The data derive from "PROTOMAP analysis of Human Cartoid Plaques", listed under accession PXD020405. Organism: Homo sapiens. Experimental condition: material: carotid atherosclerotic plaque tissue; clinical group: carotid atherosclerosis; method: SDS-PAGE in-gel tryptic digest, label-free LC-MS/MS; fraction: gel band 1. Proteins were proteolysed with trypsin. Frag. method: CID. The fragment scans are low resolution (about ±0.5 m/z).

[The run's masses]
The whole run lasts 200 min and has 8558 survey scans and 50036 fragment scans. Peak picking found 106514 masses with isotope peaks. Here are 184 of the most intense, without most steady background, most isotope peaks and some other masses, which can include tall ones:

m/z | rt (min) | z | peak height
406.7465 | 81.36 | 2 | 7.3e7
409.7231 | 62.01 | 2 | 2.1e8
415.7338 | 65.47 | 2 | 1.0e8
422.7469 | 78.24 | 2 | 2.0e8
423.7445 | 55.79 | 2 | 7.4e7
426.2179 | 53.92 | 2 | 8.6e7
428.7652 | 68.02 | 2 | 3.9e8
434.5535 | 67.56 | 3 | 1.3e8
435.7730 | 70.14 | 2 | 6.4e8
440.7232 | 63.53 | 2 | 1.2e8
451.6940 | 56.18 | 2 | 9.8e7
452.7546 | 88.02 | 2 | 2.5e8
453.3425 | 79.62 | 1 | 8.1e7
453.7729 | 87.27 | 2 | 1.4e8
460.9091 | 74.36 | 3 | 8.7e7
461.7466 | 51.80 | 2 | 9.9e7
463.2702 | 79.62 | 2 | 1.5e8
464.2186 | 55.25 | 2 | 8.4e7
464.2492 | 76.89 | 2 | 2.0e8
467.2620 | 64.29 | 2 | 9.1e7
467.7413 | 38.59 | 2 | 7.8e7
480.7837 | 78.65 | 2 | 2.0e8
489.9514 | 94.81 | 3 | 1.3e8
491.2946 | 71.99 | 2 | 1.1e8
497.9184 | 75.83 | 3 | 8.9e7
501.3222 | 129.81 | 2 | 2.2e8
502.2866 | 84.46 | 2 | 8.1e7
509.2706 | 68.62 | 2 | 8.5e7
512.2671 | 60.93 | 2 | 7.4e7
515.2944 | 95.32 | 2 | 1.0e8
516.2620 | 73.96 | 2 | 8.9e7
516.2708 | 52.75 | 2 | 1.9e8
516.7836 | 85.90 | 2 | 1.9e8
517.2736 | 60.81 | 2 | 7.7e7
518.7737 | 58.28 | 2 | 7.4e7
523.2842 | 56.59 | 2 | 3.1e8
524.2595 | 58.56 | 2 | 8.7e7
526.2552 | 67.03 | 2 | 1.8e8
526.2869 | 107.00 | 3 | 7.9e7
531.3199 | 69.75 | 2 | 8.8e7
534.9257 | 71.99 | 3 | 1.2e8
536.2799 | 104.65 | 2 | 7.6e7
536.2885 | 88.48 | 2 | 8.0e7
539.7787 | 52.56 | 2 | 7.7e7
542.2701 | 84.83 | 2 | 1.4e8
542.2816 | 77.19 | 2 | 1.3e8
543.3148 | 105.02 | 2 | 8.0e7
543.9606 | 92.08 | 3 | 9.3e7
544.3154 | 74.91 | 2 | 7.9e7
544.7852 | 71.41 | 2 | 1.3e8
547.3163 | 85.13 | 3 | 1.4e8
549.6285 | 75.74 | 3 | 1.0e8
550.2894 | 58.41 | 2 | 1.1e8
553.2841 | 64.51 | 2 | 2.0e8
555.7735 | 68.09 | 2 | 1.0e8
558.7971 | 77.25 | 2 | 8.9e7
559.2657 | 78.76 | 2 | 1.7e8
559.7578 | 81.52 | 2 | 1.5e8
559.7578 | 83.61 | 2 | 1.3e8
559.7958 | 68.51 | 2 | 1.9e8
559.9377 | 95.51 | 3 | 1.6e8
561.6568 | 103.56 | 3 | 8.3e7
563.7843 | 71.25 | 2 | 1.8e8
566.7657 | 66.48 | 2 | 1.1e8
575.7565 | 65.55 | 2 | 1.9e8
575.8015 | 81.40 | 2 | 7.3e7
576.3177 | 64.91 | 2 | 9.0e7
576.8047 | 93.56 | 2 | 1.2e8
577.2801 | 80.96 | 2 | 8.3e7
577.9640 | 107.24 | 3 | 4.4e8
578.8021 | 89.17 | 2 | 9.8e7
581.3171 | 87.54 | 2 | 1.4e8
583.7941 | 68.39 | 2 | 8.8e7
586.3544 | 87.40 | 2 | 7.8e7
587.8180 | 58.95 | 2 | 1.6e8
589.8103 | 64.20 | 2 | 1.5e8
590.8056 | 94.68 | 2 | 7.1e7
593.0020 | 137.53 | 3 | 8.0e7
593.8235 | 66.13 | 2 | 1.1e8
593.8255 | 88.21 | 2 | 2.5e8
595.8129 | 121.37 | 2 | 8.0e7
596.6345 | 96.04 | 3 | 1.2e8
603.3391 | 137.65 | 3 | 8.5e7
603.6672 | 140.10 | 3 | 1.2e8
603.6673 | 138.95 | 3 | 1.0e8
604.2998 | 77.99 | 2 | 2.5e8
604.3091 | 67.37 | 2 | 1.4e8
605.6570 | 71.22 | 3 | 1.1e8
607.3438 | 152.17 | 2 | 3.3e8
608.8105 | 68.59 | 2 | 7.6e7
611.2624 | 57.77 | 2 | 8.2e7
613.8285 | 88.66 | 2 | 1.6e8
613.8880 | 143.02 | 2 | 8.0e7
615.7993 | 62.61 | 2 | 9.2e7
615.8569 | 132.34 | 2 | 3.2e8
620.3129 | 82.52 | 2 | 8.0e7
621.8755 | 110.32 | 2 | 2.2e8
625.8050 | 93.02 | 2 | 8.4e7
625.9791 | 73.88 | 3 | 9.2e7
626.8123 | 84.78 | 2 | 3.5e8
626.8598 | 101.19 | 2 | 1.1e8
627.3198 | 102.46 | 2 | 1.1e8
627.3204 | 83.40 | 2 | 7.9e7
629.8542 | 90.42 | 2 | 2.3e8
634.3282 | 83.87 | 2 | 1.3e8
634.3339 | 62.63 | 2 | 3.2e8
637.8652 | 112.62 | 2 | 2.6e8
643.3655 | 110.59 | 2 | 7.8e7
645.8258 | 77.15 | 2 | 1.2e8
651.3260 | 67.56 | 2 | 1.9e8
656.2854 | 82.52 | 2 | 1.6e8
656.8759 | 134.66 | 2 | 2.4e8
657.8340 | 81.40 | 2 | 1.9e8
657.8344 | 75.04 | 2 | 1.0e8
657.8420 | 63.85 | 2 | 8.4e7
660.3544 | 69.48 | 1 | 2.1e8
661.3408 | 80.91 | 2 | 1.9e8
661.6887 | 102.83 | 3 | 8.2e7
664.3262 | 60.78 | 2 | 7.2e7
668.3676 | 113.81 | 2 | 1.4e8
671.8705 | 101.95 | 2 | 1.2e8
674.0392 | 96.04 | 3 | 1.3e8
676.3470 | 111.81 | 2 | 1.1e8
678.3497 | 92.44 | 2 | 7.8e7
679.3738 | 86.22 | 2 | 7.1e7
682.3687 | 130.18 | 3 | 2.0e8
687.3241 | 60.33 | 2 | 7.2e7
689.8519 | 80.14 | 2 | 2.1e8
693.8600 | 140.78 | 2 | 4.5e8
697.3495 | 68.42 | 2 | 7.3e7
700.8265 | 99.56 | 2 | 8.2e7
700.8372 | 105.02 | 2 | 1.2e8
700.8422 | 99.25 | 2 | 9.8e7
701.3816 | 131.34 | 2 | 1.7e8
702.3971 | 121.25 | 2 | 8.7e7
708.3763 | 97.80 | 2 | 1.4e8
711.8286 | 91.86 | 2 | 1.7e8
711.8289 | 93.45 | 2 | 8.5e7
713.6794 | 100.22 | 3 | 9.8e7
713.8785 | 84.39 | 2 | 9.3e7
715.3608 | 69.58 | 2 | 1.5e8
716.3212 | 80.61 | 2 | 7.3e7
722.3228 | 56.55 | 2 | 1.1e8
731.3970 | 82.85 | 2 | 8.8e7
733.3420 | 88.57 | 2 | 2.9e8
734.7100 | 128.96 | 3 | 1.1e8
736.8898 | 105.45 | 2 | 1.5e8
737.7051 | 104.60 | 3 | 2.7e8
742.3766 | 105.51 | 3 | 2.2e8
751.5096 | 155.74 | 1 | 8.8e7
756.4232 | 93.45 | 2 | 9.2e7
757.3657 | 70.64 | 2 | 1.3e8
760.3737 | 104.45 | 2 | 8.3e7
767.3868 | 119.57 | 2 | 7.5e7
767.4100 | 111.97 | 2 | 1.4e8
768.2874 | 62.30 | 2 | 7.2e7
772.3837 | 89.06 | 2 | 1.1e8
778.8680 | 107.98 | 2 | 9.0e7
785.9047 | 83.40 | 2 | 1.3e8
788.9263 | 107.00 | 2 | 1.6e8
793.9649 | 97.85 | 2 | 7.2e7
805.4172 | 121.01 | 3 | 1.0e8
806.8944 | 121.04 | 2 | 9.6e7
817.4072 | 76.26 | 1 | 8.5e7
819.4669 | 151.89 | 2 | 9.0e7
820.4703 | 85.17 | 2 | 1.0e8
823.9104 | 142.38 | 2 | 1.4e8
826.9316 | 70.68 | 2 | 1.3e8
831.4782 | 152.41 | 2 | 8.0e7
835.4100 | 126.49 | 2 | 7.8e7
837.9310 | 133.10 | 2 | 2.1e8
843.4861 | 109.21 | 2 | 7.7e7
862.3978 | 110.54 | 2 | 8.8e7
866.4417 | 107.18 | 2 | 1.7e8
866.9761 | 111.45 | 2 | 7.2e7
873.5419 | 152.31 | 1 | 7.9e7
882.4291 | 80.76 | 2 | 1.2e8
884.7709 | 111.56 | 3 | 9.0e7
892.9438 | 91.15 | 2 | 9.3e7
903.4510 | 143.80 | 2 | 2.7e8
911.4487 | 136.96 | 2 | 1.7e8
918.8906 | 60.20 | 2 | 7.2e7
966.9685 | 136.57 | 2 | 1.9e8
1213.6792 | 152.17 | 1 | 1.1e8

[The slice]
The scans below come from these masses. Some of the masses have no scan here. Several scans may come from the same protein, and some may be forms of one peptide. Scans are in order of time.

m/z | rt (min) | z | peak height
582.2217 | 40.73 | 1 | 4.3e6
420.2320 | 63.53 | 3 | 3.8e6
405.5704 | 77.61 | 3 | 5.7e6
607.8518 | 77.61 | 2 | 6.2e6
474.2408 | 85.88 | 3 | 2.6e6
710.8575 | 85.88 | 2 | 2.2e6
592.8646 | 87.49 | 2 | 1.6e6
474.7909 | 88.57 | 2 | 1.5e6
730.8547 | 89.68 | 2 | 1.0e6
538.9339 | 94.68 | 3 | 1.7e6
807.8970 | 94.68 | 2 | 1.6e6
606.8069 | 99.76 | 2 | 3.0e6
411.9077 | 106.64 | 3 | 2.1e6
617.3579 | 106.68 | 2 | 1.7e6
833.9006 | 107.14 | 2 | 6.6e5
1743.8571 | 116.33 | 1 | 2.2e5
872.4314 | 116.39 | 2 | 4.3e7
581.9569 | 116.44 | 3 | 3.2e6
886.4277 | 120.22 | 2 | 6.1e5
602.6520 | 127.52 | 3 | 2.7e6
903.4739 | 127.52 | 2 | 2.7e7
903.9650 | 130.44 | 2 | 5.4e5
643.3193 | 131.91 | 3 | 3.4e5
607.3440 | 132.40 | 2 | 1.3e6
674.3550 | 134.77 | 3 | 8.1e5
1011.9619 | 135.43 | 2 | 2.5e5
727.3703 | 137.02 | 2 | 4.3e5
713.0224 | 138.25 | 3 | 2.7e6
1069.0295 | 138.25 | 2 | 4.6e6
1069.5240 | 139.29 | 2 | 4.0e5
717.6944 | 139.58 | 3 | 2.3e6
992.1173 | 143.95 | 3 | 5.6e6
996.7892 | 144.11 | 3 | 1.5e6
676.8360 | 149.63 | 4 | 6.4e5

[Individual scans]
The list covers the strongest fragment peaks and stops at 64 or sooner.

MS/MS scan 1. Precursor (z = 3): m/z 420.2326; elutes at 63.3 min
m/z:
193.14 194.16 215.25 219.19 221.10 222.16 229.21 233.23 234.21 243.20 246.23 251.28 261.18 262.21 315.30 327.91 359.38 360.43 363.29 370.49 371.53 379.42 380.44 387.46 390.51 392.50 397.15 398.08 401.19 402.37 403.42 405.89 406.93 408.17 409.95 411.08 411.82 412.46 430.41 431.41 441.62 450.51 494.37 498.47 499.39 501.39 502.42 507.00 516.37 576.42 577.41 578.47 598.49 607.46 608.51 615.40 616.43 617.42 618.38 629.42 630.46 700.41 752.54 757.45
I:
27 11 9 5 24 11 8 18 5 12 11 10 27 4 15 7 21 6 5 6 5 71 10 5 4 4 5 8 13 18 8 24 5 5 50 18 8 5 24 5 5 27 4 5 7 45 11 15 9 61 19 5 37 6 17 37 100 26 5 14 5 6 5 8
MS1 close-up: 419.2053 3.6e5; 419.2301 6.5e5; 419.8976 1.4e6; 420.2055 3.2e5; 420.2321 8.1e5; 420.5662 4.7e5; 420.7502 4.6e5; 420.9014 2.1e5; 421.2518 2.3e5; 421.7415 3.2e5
Ion assignments: y4 at 430.41, y5 +A at 501.39, y5²⁺ at 251.28, y6 +Q at 629.42, y6²⁺ at 315.30, b5 at 499.39, b7²⁺ +MQ at 379.42, y2-NH3 at 243.20, y4 13C at 431.41, y5 13C at 502.42
Top hit: EQVAAMQAGLLK
How sure: tentative, 45%
Other possibilities: KEEELQAALAR selected as M+1 - speculative, 25%
The evidence is split between these peptides.

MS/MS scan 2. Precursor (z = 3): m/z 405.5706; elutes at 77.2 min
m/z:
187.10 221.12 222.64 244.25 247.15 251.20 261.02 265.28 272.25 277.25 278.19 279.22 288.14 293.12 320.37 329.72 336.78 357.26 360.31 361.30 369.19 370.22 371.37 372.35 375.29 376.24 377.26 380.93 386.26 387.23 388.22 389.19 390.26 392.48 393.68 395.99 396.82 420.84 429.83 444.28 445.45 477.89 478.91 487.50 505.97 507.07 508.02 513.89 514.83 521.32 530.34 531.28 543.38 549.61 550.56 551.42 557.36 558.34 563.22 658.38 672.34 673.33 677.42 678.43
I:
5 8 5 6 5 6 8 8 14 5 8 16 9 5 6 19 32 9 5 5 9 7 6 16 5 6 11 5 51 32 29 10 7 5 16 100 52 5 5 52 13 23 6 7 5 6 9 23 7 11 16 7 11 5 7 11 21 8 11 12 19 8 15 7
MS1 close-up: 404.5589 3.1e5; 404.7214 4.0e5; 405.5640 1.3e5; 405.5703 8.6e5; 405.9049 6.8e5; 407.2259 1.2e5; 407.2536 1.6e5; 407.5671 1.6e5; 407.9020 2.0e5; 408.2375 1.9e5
Ion assignments: y2 +PK at 244.25, y3 +L at 357.26, y4 +S at 444.28, y5 +V at 543.38, y5²⁺ at 272.25, y6 +D at 658.38, y6²⁺ at 329.72, y10²⁺ at 551.42, b5 at 557.36, b5²⁺ at 279.22, b6 +D at 672.34, b6²⁺ at 336.78, b7²⁺ +V at 386.26, b8²⁺ +S at 429.83, b7-H2O²⁺ at 377.26, y4 13C at 445.45, b5 13C at 558.34, b6 13C at 673.33
Top hit: LKTDVDVSLPK
How sure: good, 90%

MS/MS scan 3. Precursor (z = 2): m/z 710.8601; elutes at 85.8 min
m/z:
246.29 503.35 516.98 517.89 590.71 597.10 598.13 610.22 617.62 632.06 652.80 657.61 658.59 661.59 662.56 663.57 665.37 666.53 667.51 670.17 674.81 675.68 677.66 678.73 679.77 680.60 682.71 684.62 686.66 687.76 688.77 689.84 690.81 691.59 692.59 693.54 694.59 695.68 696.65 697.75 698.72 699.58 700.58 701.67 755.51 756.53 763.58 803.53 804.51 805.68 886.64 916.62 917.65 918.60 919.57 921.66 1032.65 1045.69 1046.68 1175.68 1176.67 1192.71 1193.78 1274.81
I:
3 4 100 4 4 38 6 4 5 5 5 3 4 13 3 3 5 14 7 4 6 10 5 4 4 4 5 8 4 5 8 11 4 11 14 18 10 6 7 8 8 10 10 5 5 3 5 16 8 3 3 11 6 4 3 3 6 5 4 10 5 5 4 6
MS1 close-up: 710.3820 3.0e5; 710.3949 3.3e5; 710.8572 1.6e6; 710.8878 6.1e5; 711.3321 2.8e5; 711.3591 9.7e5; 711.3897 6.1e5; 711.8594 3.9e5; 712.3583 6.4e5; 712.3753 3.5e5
Ion assignments: y2 +VK at 246.29, y4 +QE at 503.35, y5 +Y at 666.53, y6 +H at 803.53, y7 +L at 916.62, y8 +E at 1045.69, y9 +F at 1192.71, y9²⁺ at 597.10, y10²⁺ +Q[Deamidated] at 661.59, b6 at 755.51, b9 +YQE at 1175.68, b10 +V at 1274.81, y5 13C at 667.51, y6 13C at 804.51, y7 13C at 917.65, b9 13C at 1176.67, y9 13C at 1193.78
Top hit: VQ[Deamidated]FELHYQEVK
How sure: firm, 98%

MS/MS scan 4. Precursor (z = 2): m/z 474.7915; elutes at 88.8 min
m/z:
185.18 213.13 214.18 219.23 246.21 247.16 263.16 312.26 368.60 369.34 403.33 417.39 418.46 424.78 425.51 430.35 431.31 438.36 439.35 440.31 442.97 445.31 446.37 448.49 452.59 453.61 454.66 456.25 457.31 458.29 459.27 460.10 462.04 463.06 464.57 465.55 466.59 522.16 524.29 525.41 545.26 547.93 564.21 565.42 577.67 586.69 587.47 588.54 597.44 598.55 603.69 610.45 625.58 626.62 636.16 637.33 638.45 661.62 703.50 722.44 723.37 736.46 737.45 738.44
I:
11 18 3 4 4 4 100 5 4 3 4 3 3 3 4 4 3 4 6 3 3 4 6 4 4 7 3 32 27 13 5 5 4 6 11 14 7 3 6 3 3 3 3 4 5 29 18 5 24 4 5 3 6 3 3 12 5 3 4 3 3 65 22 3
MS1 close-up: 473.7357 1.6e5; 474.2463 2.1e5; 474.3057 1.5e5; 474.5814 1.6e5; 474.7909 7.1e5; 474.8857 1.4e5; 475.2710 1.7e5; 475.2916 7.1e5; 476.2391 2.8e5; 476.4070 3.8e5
Ion assignments: y2 +VK at 246.21, y4 +YD at 524.29, y5 +L at 637.33, y6 +V at 736.46, b2 +LV at 213.13, b3 +V at 312.26, b6 +LYD at 703.50, a2 at 185.18, y5 13C at 638.45, y6 13C at 737.45
Top hit: LVVLYDVK
How sure: firm, 99%

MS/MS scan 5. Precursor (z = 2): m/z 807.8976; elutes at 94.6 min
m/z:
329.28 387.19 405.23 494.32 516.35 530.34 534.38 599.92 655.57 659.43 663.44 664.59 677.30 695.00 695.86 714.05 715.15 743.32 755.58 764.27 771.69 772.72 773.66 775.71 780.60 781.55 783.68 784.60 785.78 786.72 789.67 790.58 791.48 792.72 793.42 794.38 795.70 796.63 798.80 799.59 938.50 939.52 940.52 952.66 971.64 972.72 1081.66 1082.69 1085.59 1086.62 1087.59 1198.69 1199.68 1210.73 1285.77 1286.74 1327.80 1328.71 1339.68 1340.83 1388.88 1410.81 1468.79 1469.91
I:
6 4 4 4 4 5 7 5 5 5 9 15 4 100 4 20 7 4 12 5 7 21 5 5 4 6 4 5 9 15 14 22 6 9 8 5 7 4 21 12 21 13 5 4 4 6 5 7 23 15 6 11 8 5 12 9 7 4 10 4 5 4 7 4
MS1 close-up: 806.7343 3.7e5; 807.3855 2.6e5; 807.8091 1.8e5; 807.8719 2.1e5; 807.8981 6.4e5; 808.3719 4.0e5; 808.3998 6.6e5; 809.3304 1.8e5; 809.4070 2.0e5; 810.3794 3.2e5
Ion assignments: y3 +EEK at 405.23, y4 +E at 534.38, y5 +Q[Deamidated] at 663.44, y7 +KF at 938.50, y8 +F at 1085.59, y9 +L at 1198.69, y9²⁺ at 599.92, y10 +E at 1327.80, y10²⁺ at 664.59, y11²⁺ +V at 714.05, b5 at 530.34, b6 +F at 677.30, b8 +KF at 952.66, b9 +Q[Deamidated] at 1081.66, b10 +E at 1210.73, b11 +E at 1339.68, b12 +E at 1468.79, y3-H2O at 387.19, y4-H2O at 516.35, y6-NH3 at 793.42, y12-H2O²⁺ at 755.58, b6-H2O at 659.43, parent-H2O²⁺ at 798.80, y6-NH3 13C at 794.38, y7 13C at 939.52, y8 13C at 1086.62, y9 13C at 1199.68, y10 13C at 1328.71, b11 13C at 1340.83, b12 13C at 1469.91
Top hit: STVELFKFQ[Deamidated]EEEK
How sure: firm, 99%

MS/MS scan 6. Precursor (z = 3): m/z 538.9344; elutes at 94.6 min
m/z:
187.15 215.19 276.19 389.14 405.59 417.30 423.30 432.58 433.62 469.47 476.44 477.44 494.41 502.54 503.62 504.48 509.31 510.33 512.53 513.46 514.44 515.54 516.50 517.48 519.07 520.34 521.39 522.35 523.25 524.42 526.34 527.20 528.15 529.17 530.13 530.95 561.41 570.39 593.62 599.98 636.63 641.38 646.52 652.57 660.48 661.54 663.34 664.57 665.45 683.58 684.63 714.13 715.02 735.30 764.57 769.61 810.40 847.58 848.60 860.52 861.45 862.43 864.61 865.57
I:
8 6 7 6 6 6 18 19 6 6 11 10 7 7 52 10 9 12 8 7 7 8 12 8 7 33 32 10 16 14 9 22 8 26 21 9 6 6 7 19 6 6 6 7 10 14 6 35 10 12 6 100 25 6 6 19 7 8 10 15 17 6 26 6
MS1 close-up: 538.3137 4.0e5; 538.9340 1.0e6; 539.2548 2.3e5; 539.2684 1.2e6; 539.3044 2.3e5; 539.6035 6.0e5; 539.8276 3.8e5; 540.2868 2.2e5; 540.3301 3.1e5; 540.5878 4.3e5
Same neutral mass as scan 5, at another charge and at about the same time. The peaks in common include scan 5's y5, y9²⁺, y10²⁺ and y11²⁺.
Ion assignments: y2 +EK at 276.19, y5 +Q[Deamidated]EE at 663.34, y6 +F at 810.40, y6²⁺ at 405.59, y9²⁺ +LFK at 599.98, y10²⁺ +E at 664.57, y11²⁺ +V at 714.13, y12²⁺ +T at 764.57, b4 at 417.30, b11-H2O²⁺ at 661.54
Top hit: STVELFKFQ[Deamidated]EEEK
How sure: good, 90%

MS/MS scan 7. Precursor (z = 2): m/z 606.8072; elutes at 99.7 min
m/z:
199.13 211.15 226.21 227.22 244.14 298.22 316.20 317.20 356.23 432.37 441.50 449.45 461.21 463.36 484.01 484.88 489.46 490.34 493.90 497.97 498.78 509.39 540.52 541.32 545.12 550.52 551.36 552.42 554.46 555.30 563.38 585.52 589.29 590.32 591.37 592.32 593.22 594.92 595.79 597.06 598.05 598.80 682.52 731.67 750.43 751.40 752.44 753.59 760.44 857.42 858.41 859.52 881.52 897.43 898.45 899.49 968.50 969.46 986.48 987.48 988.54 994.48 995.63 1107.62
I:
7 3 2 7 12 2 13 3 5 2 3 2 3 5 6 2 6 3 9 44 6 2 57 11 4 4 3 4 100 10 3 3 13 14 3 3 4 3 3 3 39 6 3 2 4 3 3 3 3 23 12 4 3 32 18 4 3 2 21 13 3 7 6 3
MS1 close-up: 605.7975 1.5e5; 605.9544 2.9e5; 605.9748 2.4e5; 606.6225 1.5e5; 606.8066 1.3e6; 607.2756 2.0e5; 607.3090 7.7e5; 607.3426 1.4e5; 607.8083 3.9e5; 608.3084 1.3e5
Ion assignments: y3 +PLS at 316.20, y4 +F at 463.36, y6 +HC[Carbamidomethyl] at 760.44, y7 +P at 857.42, y8 +E at 986.48, y8²⁺ at 493.90, b2 +LL at 227.22, b3 +E at 356.23, b5 +PH at 590.32, b6 +C[Carbamidomethyl] at 750.43, b7 +F at 897.43, b8 +P at 994.48, b8²⁺ at 497.97, b9 +L at 1107.62, b9²⁺ at 554.46, y3-H2O at 298.22, y8-H2O at 968.50, a2 at 199.13, parent-H2O²⁺ at 598.05, b5 13C at 591.37, y7 13C at 858.41, b7 13C at 898.45, y8 13C at 987.48
Top hit: LLEPHC[Carbamidomethyl]FPLS
How sure: firm, 99%

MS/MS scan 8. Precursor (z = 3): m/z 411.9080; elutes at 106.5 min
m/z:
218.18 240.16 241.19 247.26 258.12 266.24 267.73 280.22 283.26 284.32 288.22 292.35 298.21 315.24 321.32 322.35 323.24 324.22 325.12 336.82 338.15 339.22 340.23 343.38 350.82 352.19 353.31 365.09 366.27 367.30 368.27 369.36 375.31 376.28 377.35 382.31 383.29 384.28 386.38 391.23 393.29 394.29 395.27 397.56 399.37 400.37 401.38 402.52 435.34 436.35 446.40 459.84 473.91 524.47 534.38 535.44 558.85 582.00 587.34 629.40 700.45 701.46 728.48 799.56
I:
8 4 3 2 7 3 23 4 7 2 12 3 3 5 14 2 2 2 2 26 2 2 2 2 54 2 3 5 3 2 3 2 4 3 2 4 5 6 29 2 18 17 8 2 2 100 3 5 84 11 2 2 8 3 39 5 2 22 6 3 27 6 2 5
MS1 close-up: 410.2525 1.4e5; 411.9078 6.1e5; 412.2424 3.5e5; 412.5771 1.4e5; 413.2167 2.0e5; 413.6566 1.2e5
Ion assignments: y2 +IR at 288.22, y3 +F at 435.34, y3²⁺ at 218.18, y4 +V at 534.38, y4²⁺ at 267.73, y5²⁺ +L at 324.22, y8²⁺ +RPF at 524.47, y9²⁺ +N[Deamidated] at 582.00, b5 at 587.34, b6 +L at 700.45, b6²⁺ at 350.82, b7 +V at 799.56, b7²⁺ at 400.37, b8²⁺ +F at 473.91, y3 13C at 436.35, y4 13C at 535.44, b6 13C at 701.46
Top hit: AN[Deamidated]RPFLVFIR
How sure: good, 90%

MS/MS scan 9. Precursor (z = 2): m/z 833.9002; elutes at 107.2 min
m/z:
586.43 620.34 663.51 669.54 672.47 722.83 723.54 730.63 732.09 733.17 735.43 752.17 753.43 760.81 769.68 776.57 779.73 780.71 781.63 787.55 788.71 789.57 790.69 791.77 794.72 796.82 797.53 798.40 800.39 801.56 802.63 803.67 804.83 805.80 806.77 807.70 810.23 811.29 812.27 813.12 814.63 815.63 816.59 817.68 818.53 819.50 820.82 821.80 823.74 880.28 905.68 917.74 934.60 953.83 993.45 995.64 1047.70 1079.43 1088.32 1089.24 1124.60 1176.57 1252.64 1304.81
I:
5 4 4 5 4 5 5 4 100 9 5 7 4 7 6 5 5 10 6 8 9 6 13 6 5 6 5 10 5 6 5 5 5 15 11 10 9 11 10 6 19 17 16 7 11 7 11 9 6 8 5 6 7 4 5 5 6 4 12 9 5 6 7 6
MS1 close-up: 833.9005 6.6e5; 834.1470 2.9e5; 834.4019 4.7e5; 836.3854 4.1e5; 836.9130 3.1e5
Ion assignments: y5 at 620.34, y7 +FL at 880.28, y9 +ED at 1124.60, y10 +K at 1252.64, y12²⁺ +PI at 732.09, b6 at 672.47, b7 +D at 787.55, b8 +F at 934.60, b9 +L at 1047.70, b10 +E at 1176.57, b11 +Q at 1304.81
Top hit: GFPIKEDFLEQSEQ
How sure: firm, 99%

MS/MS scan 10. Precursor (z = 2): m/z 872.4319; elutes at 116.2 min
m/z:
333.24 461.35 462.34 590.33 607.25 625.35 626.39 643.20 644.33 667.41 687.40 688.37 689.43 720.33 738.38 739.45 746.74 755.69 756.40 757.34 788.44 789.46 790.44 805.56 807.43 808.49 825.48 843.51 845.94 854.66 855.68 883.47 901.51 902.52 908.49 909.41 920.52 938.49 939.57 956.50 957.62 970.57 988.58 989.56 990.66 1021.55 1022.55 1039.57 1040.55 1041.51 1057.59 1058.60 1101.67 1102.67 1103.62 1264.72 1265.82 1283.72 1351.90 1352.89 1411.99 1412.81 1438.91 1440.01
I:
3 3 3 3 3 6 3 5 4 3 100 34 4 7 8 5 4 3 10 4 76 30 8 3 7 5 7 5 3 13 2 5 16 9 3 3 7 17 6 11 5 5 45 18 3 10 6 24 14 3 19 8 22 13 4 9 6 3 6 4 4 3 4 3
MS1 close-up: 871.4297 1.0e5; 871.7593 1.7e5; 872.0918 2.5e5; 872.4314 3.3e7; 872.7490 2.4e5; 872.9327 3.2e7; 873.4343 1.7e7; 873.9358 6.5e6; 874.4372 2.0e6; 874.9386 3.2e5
Ion assignments: y2 +WK at 333.24, y3 +Q at 461.35, y4 +E at 590.33, y5 +P at 687.40, y6 +T at 788.44, y7 +L at 901.51, y8 +S at 988.58, y9 +L at 1101.67, y10 +Y at 1264.72, y12 +SS at 1438.91, b6 at 643.20, b7 +L at 756.40, b8 +S at 843.51, b9 +L at 956.50, b10 +T at 1057.59, b12 +PE at 1283.72, y7-H2O at 883.47, y8-H2O at 970.57, b6-H2O at 625.35, b7-H2O at 738.38, b8-H2O at 825.48, b9-H2O at 938.49, b10-H2O at 1039.57, b6-H2O 13C at 626.39, y5 13C at 688.37, b7 13C at 757.34, y6 13C at 789.46, y7 13C at 902.52, b9-H2O 13C at 939.57, b9 13C at 957.62, y8 13C at 989.56, b10-H2O 13C at 1040.55, b10 13C at 1058.60, y9 13C at 1102.67, y10 13C at 1265.82, y12 13C at 1440.01
Top hit: YAASSYLSLTPEQWK
How sure: firm, 99%

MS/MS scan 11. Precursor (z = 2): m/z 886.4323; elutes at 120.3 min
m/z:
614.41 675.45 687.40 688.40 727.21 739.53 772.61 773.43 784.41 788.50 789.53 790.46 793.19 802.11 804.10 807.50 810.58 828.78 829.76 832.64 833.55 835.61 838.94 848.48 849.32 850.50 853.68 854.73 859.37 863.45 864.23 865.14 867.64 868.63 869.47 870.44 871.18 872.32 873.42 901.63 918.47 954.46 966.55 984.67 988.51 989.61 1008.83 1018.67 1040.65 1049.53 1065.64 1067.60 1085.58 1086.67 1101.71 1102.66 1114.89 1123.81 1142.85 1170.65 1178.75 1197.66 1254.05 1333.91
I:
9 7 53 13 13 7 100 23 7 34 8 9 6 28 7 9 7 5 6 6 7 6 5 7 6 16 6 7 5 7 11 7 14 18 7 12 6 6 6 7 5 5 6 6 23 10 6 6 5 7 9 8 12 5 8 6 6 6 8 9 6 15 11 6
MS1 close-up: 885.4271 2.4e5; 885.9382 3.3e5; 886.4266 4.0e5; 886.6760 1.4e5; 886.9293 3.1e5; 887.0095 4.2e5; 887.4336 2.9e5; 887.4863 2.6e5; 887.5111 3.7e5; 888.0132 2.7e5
Ion assignments: y5 at 687.40, y6 +T at 788.50, y7 +L at 901.63, y8 +S at 988.51, y9 +L at 1101.71, b7 at 784.41, b10 +SLT at 1085.58, b9-H2O at 966.55, b10-H2O at 1067.60, y5 13C at 688.40, y6 13C at 789.53, y8 13C at 989.61, b10 13C at 1086.67, y9 13C at 1102.66
Top hit: [Formyl]-YAASSYLSLTPEQWK
How sure: speculative, 30%
Other possibilities: YAASS[Formyl]YLSLTPEQWK - speculative, 5%
Too few site-determining ions to place the modification firmly.

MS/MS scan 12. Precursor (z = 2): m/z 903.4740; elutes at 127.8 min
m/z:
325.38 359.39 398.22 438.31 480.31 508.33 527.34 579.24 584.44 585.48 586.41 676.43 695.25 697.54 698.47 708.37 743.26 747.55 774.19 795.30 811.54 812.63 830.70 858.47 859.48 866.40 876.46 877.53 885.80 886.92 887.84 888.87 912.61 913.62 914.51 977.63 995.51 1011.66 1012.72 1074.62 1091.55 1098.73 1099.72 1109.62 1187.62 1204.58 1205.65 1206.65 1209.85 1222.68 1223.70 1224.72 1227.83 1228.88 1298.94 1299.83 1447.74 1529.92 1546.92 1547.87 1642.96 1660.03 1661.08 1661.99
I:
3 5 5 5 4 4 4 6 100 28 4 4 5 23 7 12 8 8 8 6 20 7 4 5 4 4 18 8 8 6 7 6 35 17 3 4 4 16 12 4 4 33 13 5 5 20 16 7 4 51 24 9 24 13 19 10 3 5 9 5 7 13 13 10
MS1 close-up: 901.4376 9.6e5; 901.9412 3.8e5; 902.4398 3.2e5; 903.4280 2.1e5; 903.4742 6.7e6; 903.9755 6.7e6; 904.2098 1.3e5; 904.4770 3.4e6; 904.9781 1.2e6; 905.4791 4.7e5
Ion assignments: y3 +VIK at 359.39, y5 +PQ at 584.44, y6 +L at 697.54, y7 +N at 811.54, y8 +T at 912.61, y9 +V at 1011.66, y10 +S at 1098.73, y11 +E at 1227.83, y12 +A at 1298.94, b4 at 508.33, b5 +A at 579.24, b6 +E at 708.37, b7 +S at 795.30, b9 +VT at 995.51, b10 +N at 1109.62, b11 +L at 1222.68, b13 +PQ at 1447.74, b14 +V at 1546.92, b15 +I at 1660.03, y11-H2O at 1209.85, b8-H2O at 876.46, b9-H2O at 977.63, b10-H2O at 1091.55, b11-H2O at 1204.58, b14-NH3 at 1529.92, a4 at 480.31, a8 at 866.40, y5 13C at 585.48, y6 13C at 698.47, y7 13C at 812.63, b8-H2O 13C at 877.53, y8 13C at 913.62, y9 13C at 1012.72, y10 13C at 1099.72, b11 13C at 1223.70, y11 13C at 1228.88, y12 13C at 1299.83, b14 13C at 1547.87, b15 13C at 1661.08
Top hit: YSAWAESVTNLPQVIK
How sure: firm, 99%

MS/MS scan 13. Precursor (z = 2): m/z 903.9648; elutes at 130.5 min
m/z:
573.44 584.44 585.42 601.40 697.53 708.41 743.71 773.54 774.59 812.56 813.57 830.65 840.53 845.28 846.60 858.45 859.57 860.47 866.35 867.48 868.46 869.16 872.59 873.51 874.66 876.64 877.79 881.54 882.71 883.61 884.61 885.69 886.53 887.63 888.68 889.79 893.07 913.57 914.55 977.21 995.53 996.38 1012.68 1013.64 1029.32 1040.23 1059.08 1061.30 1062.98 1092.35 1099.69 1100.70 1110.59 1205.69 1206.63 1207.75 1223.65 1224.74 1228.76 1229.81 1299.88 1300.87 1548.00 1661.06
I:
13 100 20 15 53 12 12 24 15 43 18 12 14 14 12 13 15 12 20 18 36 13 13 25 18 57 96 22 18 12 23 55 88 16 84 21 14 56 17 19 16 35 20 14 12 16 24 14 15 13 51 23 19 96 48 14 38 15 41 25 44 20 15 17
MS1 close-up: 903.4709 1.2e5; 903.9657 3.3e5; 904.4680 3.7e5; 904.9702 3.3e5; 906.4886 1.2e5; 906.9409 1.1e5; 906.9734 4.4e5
Relative to scan 12, the neutral mass is about 0.98 Da heavier. Shared peaks include scan 12's b6, b9, y5 and y6.
Ion assignments: y5 at 584.44, y6 +L at 697.53, y7 +N[Deamidated] at 812.56, y8 +T at 913.57, y9 +V at 1012.68, y10 +S at 1099.69, y11 +E at 1228.76, y12 +A at 1299.88, y13²⁺ +W at 743.71, b6 at 708.41, b9 +SVT at 995.53, b10 +N[Deamidated] at 1110.59, b11 +L at 1223.65, b11-H2O at 1205.69, y5 13C at 585.42, y7 13C at 813.57, y8 13C at 914.55, y9 13C at 1013.64, y10 13C at 1100.70, b11-H2O 13C at 1206.63, b11 13C at 1224.74, y11 13C at 1229.81, y12 13C at 1300.87
Top hit: YSAWAESVTN[Deamidated]LPQVIK
How sure: firm, 99%

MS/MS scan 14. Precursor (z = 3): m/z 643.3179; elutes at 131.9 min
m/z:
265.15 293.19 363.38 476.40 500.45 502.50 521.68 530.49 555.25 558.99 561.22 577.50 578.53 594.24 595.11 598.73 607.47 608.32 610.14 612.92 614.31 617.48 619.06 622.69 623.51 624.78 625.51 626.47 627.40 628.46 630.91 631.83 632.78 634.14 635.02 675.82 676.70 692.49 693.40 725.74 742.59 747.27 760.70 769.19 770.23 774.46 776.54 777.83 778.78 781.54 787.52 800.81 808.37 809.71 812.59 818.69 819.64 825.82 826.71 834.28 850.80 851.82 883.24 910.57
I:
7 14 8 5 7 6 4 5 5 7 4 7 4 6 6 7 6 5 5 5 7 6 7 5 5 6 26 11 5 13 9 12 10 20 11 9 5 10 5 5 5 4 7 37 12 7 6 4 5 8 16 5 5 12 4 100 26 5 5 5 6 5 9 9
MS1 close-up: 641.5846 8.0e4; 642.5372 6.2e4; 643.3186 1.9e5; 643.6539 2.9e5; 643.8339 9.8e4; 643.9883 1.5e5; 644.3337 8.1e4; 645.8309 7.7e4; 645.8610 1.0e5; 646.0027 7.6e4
Ion assignments: no assignments
Top hit: not identified

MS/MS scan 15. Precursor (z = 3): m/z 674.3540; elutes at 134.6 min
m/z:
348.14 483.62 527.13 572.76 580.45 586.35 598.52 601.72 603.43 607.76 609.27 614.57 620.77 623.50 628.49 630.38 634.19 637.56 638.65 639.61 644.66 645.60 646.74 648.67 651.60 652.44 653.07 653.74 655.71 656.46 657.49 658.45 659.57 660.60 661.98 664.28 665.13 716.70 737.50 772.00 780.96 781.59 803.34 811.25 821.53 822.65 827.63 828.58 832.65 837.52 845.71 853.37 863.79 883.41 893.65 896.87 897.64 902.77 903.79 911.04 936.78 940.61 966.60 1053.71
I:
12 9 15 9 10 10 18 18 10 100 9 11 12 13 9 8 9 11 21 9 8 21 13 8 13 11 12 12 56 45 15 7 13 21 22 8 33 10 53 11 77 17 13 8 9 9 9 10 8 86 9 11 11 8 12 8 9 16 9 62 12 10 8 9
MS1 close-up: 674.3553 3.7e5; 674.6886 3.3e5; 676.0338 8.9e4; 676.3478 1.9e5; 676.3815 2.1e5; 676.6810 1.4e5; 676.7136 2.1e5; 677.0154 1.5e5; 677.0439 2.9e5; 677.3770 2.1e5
Ion assignments: y11²⁺ at 598.52, y12²⁺ +N[Deamidated] at 655.71, y13²⁺ +Y at 737.50, y14²⁺ +S at 780.96, y15²⁺ +L at 837.52, y16²⁺ +M[Oxidation] at 911.04, y16³⁺ at 607.76, b3 +SLM[Oxidation] at 348.14
Top hit: SLM[Oxidation]LSYN[Deamidated]AITHLPAGIFR
How sure: good, 85%

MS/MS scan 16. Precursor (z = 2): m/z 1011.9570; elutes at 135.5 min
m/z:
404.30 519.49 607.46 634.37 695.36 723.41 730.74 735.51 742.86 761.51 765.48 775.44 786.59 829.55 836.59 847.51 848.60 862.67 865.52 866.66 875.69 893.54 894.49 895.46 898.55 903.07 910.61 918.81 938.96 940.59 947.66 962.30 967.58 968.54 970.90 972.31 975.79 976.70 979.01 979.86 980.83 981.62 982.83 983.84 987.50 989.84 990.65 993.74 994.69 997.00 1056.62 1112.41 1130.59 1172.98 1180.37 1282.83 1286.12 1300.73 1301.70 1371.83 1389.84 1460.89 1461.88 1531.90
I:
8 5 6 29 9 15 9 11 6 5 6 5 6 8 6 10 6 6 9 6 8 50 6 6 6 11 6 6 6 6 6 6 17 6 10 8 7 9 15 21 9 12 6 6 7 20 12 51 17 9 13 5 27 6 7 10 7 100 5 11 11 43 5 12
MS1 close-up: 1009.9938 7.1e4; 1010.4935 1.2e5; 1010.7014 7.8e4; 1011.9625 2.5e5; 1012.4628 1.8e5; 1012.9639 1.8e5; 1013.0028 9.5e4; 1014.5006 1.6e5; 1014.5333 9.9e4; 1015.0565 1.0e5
Ion assignments: y6 at 634.37, y7 +T at 735.51, y8 +T at 836.59, y9 +G at 893.54, y10 +Y at 1056.62, y12 +PF at 1300.73, y13 +C[Carbamidomethyl] at 1460.89, y14 +A at 1531.90, y16²⁺ +C[Carbamidomethyl]L at 903.07, y17²⁺ +F at 976.70, b6 at 723.41, b8 +PF at 967.58, b9 +Y at 1130.59, b12 +GTT at 1389.84, y12-H2O at 1282.83, a6 at 695.36, y9 13C at 894.49, b8 13C at 968.54, y12 13C at 1301.70, y13 13C at 1461.88
Top hit: AFC[Carbamidomethyl]LAC[Carbamidomethyl]PFYGTTPFAGSR
How sure: firm, 99%

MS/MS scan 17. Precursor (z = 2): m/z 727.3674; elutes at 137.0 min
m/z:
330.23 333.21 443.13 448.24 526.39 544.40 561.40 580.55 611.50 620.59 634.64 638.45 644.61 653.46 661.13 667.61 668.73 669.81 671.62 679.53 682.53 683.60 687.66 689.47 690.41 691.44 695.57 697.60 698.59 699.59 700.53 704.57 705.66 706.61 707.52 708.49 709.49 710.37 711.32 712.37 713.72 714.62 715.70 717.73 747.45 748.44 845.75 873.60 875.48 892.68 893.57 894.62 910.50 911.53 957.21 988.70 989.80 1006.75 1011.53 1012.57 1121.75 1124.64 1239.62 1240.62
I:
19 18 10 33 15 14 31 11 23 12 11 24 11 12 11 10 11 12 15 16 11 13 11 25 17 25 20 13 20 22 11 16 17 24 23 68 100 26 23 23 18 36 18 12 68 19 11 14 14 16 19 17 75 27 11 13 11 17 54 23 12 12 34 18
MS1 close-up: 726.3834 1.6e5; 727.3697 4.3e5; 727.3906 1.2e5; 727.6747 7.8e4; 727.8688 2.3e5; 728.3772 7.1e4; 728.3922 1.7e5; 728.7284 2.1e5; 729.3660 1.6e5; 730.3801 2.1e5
Ion assignments: y3 +GTR at 333.21, y4 +D at 448.24, y5 +I at 561.40, y6 +W at 747.45, y7 +Y at 910.50, y8 +T at 1011.53, y9 +L at 1124.64, y10 +D at 1239.62, y10²⁺ at 620.59, b3 +TLD at 330.23, b5 +LT at 544.40, b7 +YW at 893.57, b9 +ID at 1121.75, b5-H2O at 526.39, b6-H2O at 689.47, b7-H2O at 875.48, y6 13C at 748.44, y7 13C at 911.53, y8 13C at 1012.57, y10 13C at 1240.62
Top hit: TLDLTYWIDGTR
How sure: firm, 99%

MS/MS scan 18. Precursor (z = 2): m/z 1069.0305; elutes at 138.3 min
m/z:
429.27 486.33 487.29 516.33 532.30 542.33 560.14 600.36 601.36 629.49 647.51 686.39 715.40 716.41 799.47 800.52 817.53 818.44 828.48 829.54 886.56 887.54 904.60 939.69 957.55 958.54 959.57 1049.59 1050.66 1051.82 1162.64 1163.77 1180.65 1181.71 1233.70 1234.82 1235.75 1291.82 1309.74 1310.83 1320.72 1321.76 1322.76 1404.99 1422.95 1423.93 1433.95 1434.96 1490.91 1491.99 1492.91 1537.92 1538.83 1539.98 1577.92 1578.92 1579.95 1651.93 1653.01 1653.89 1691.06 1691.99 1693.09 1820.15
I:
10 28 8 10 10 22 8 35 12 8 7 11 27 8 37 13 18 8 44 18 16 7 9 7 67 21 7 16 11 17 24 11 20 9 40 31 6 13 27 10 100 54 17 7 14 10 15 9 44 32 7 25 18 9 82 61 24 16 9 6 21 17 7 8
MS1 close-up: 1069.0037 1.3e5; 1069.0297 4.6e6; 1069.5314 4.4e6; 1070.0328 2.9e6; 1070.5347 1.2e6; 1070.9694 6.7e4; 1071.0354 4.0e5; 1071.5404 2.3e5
Ion assignments: y5 at 486.33, y6 +N at 600.36, y7 +D at 715.40, y8 +L at 828.48, y9 +E at 957.55, y11 +YL at 1233.70, y12 +S at 1320.72, y13 +L at 1433.95, y14 +G at 1490.91, y15 +S at 1577.92, y16 +I at 1691.06, b8 at 647.51, b10 +GL at 817.53, b11 +S at 904.60, b13 +YL at 1180.65, b14 +E at 1309.74, b15 +L at 1422.95, b16 +D at 1537.92, b17 +N at 1651.93, b6-H2O at 429.27, b7-H2O at 542.33, b8-H2O at 629.49, b9-H2O at 686.39, b10-H2O at 799.47, b11-H2O at 886.56, b12-H2O at 1049.59, b13-H2O at 1162.64, b15-H2O at 1404.99, a7 at 532.30, y5 13C at 487.29, y6 13C at 601.36, y7 13C at 716.41, b10-H2O 13C at 800.52, b10 13C at 818.44, y8 13C at 829.54, y9 13C at 958.54, b12-H2O 13C at 1050.66, b13-H2O 13C at 1163.77, b13 13C at 1181.71, y11 13C at 1234.82, b14 13C at 1310.83, y12 13C at 1321.76, b15 13C at 1423.93, y13 13C at 1434.96, y14 13C at 1491.99, b16 13C at 1538.83, y15 13C at 1578.92, b17 13C at 1653.01, y16 13C at 1691.99
Top hit: GGGAGFISGLSYLELDNPAGNK
How sure: firm, 99%

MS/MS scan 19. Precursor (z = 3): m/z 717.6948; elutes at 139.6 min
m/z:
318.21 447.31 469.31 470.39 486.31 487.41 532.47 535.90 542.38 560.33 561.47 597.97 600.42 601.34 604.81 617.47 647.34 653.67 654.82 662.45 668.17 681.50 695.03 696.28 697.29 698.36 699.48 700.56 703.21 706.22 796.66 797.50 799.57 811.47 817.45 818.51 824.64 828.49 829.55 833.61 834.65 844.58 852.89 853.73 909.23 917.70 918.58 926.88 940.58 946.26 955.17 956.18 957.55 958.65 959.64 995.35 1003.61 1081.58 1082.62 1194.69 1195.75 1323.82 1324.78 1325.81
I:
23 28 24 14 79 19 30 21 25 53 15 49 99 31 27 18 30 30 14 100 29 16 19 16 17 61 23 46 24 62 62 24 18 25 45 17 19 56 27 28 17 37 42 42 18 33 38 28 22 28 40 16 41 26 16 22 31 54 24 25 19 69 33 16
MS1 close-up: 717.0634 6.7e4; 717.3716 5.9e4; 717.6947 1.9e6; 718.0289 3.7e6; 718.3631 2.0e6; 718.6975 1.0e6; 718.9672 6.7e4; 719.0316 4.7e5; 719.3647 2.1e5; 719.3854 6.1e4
Ion assignments: no assignments
Top hit: unidentified

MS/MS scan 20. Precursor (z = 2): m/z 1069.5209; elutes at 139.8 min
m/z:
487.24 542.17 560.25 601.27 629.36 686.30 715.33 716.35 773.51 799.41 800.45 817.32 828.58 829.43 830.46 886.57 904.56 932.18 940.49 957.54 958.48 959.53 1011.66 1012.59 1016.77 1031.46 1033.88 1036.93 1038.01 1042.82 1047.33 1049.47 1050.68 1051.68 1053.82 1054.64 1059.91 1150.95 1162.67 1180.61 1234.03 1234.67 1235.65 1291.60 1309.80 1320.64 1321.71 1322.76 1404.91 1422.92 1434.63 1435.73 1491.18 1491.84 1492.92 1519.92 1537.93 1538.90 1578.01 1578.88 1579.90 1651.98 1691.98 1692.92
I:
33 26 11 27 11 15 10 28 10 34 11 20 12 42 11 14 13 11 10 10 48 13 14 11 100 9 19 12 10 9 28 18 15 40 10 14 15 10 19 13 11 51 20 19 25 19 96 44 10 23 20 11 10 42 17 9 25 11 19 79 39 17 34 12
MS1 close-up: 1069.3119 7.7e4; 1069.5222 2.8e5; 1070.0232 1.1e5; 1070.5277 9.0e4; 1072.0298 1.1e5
Relative to scan 18, this peptide measures about 0.98 Da heavier. Shared peaks include scan 18's b10, b11, b13, b14, b15, b16 and b17.
Ion assignments: y5 at 487.24, y6 +N at 601.27, y7 +D at 716.35, y8 +L at 829.43, y9 +E at 958.48, y11 +YL at 1234.67, y12 +S at 1321.71, y13 +L at 1434.63, y14 +G at 1491.84, y15 +S at 1578.88, y16 +I at 1691.98, b7 at 560.25, b10 +SGL at 817.32, b11 +S at 904.56, b13 +YL at 1180.61, b14 +E at 1309.80, b15 +L at 1422.92, b16 +D at 1537.93, b17 +N at 1651.98, y9-H2O at 940.49, y10-NH3 at 1054.64, b8-H2O at 629.36, b9-H2O at 686.30, b10-H2O at 799.41, b11-H2O at 886.57, b12-H2O at 1049.47, b13-H2O at 1162.67, b14-H2O at 1291.60, b15-H2O at 1404.91, b16-H2O at 1519.92, b10-H2O 13C at 800.45, y8 13C at 830.46, y9 13C at 959.53, y11 13C at 1235.65, y12 13C at 1322.76, y13 13C at 1435.73, y14 13C at 1492.92, b16 13C at 1538.90, y15 13C at 1579.90, y16 13C at 1692.92
Top hit: GGGAGFISGLSYLELDNPAGN[Deamidated]K
How sure: good, 90%

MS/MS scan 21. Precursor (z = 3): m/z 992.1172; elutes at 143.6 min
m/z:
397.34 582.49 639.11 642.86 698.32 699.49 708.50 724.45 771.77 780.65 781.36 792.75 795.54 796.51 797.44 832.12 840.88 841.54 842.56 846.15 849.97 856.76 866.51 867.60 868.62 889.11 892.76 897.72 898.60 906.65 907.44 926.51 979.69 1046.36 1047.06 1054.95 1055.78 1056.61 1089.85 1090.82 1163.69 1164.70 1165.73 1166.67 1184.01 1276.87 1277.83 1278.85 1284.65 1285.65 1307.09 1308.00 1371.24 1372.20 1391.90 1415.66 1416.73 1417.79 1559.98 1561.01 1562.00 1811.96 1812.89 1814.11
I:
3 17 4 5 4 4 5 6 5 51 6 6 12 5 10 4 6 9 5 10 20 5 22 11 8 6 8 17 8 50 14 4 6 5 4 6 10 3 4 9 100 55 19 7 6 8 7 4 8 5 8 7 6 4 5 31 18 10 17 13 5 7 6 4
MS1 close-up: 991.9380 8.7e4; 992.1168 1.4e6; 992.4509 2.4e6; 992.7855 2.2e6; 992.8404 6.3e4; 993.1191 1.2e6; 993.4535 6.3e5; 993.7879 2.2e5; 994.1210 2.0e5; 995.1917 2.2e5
Ion assignments: y6 at 724.45, y7 +A at 795.54, y8 +A at 866.51, y9 +L at 979.69, y11 +PS at 1163.69, y11²⁺ at 582.49, y12 +L at 1276.87, y12²⁺ at 639.11, y13 +D at 1391.90, y15 +PA at 1559.98, y15²⁺ at 780.65, y16²⁺ +M at 846.15, y20²⁺ at 1089.85, b6 at 698.32, b7 +V at 797.44, b8 +E at 926.51, b11 +NDE at 1284.65, b11²⁺ at 642.86, b12 +M at 1415.66, b12²⁺ at 708.50, b15²⁺ +PAD at 849.97, b16 +L at 1811.96, b16²⁺ at 906.65, b20²⁺ at 1090.82, b25²⁺ at 1371.24, b16-H2O²⁺ at 897.72, y7 13C at 796.51, y8 13C at 867.60, y11 13C at 1164.70, y12 13C at 1277.83, b11 13C at 1285.65, b12 13C at 1416.73, y15 13C at 1561.01, b16 13C at 1812.89
Top hit: SHC[Carbamidomethyl]IAEVENDEMPADLPSLAADFVESK
How sure: firm, 99%

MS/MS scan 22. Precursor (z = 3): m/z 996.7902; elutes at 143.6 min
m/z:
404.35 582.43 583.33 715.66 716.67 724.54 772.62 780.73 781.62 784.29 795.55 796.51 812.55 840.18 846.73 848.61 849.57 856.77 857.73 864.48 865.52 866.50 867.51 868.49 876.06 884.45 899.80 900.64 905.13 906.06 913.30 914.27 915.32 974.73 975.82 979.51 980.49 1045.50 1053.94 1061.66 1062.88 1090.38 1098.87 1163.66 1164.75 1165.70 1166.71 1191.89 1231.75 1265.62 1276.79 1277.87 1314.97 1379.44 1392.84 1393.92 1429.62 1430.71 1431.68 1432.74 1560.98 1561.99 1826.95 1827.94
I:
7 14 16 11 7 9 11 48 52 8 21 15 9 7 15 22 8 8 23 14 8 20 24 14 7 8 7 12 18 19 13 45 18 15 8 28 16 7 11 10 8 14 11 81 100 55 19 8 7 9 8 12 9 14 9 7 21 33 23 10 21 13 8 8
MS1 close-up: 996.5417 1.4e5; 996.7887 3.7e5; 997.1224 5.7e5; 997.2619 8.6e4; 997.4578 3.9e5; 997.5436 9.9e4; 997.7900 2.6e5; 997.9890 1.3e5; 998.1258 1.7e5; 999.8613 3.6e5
Ion assignments: no assignments
Top hit: no reliable match

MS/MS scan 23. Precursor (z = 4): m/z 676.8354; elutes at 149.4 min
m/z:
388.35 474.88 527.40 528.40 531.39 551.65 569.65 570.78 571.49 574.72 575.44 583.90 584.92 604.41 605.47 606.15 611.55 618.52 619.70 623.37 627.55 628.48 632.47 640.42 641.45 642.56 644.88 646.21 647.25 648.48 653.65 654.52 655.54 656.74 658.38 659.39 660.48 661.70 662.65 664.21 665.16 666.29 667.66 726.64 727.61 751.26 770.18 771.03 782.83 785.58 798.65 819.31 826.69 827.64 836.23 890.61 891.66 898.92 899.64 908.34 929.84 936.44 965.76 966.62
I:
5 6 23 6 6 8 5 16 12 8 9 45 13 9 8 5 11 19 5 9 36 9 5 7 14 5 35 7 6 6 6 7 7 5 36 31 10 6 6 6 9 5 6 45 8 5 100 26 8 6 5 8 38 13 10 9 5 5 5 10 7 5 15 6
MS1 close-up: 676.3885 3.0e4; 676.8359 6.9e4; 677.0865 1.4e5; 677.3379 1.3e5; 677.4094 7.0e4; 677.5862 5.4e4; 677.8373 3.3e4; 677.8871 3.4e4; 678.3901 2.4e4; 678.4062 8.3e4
Ion assignments: y9²⁺ at 570.78, y13²⁺ at 770.18, y14²⁺ +L at 826.69, y15²⁺ +Y at 908.34, y16²⁺ +D at 965.76, b5 at 646.21, b8²⁺ +EDY at 527.40, b9²⁺ +L at 583.90, b13²⁺ at 782.83, b10²⁺ or y10²⁺ at 627.55, y12²⁺ or b12²⁺ at 726.64
Top hit: R[Methyl]M[Oxidation]PC[Carbamidomethyl]AEDYLSVVLNQLC[Carbamidomethyl]VLHEK
How sure: tentative, 50%
Other possibilities: RM[Oxidation]PC[Carbamidomethyl]AE[Methyl]DYLSVVLNQLC[Carbamidomethyl]VLHEK - speculative, 20%; R[Methyl]MP[Oxidation]C[Carbamidomethyl]AEDYLSVVLNQLC[Carbamidomethyl]VLHEK - speculative, 15%
Too few site-determining ions to place the modification firmly.

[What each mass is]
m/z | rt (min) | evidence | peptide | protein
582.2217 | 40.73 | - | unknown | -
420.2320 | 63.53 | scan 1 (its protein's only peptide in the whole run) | EQVAAMQAGLLK (only a guess) | HECTD3, if the peptide is right (rests on one peptide)
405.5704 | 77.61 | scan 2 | LKTDVDVSLPK | AHNAK
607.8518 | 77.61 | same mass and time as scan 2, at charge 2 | LKTDVDVSLPK | AHNAK
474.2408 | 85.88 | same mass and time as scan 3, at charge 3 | VQ[Deamidated]FELHYQEVK | ITIH2
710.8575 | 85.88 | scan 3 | VQ[Deamidated]FELHYQEVK | ITIH2
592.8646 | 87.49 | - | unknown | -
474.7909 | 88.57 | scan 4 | LVVLYDVK | ITIH2
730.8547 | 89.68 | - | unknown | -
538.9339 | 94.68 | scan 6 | STVELFKFQ[Deamidated]EEEK | PON1
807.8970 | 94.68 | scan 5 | STVELFKFQ[Deamidated]EEEK | PON1
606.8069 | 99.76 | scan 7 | LLEPHC[Carbamidomethyl]FPLS | C7
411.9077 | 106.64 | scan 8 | AN[Deamidated]RPFLVFIR | SERPINC1
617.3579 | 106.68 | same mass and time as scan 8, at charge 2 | AN[Deamidated]RPFLVFIR | SERPINC1
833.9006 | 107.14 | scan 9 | GFPIKEDFLEQSEQ | SERPINF2
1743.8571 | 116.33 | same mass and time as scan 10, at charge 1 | YAASSYLSLTPEQWK | Immunoglobulin lambda-1 light chain (P0DOX8) (or a close relative)
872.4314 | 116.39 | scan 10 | YAASSYLSLTPEQWK | Immunoglobulin lambda-1 light chain (P0DOX8) (or a close relative)
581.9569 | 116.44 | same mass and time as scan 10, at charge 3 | YAASSYLSLTPEQWK | Immunoglobulin lambda-1 light chain (P0DOX8) (or a close relative)
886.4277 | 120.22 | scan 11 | [Formyl]-YAASSYLSLTPEQWK (only a guess) | Immunoglobulin lambda-1 light chain (P0DOX8) (or a close relative), if the peptide is right
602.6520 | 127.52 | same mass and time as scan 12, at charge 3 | YSAWAESVTNLPQVIK | C7
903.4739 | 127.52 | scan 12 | YSAWAESVTNLPQVIK | C7
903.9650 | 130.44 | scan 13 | YSAWAESVTN[Deamidated]LPQVIK | C7
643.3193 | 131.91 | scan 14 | unknown | -
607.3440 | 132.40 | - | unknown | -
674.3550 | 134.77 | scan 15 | SLM[Oxidation]LSYN[Deamidated]AITHLPAGIFR | CPN2
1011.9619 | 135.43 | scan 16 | AFC[Carbamidomethyl]LAC[Carbamidomethyl]PFYGTTPFAGSR | SVEP1
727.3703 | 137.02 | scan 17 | TLDLTYWIDGTR | THBS2
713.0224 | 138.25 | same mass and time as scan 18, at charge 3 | GGGAGFISGLSYLELDNPAGNK | C7
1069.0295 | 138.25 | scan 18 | GGGAGFISGLSYLELDNPAGNK | C7
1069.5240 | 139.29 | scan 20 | GGGAGFISGLSYLELDNPAGN[Deamidated]K | C7
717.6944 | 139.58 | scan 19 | unknown | -
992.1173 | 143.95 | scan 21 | SHC[Carbamidomethyl]IAEVENDEMPADLPSLAADFVESK | ALB
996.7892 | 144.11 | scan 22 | unknown | -
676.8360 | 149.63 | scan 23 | R[Methyl]M[Oxidation]PC[Carbamidomethyl]AEDYLSVVLNQLC[Carbamidomethyl]VLHEK (site uncertain) | ALB

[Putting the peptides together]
- Scans 3 and 4: 2 peptides of Inter-alpha-trypsin inhibitor heavy chain H2 (ITIH2, P19823). These scans cover residues 177-187 and 273-280 of its 946 residues.
- Scans 7, 12, 13, 18 and 20: 3 peptides of Complement component C7 (C7, P10643). These scans cover residues 379-400, 403-418 and 555-564 of its 843 residues.
- Scans 21 and 23: 2 peptides of Albumin (ALB, P02768). These scans cover residues 311-337 and 469-490 of its 609 residues.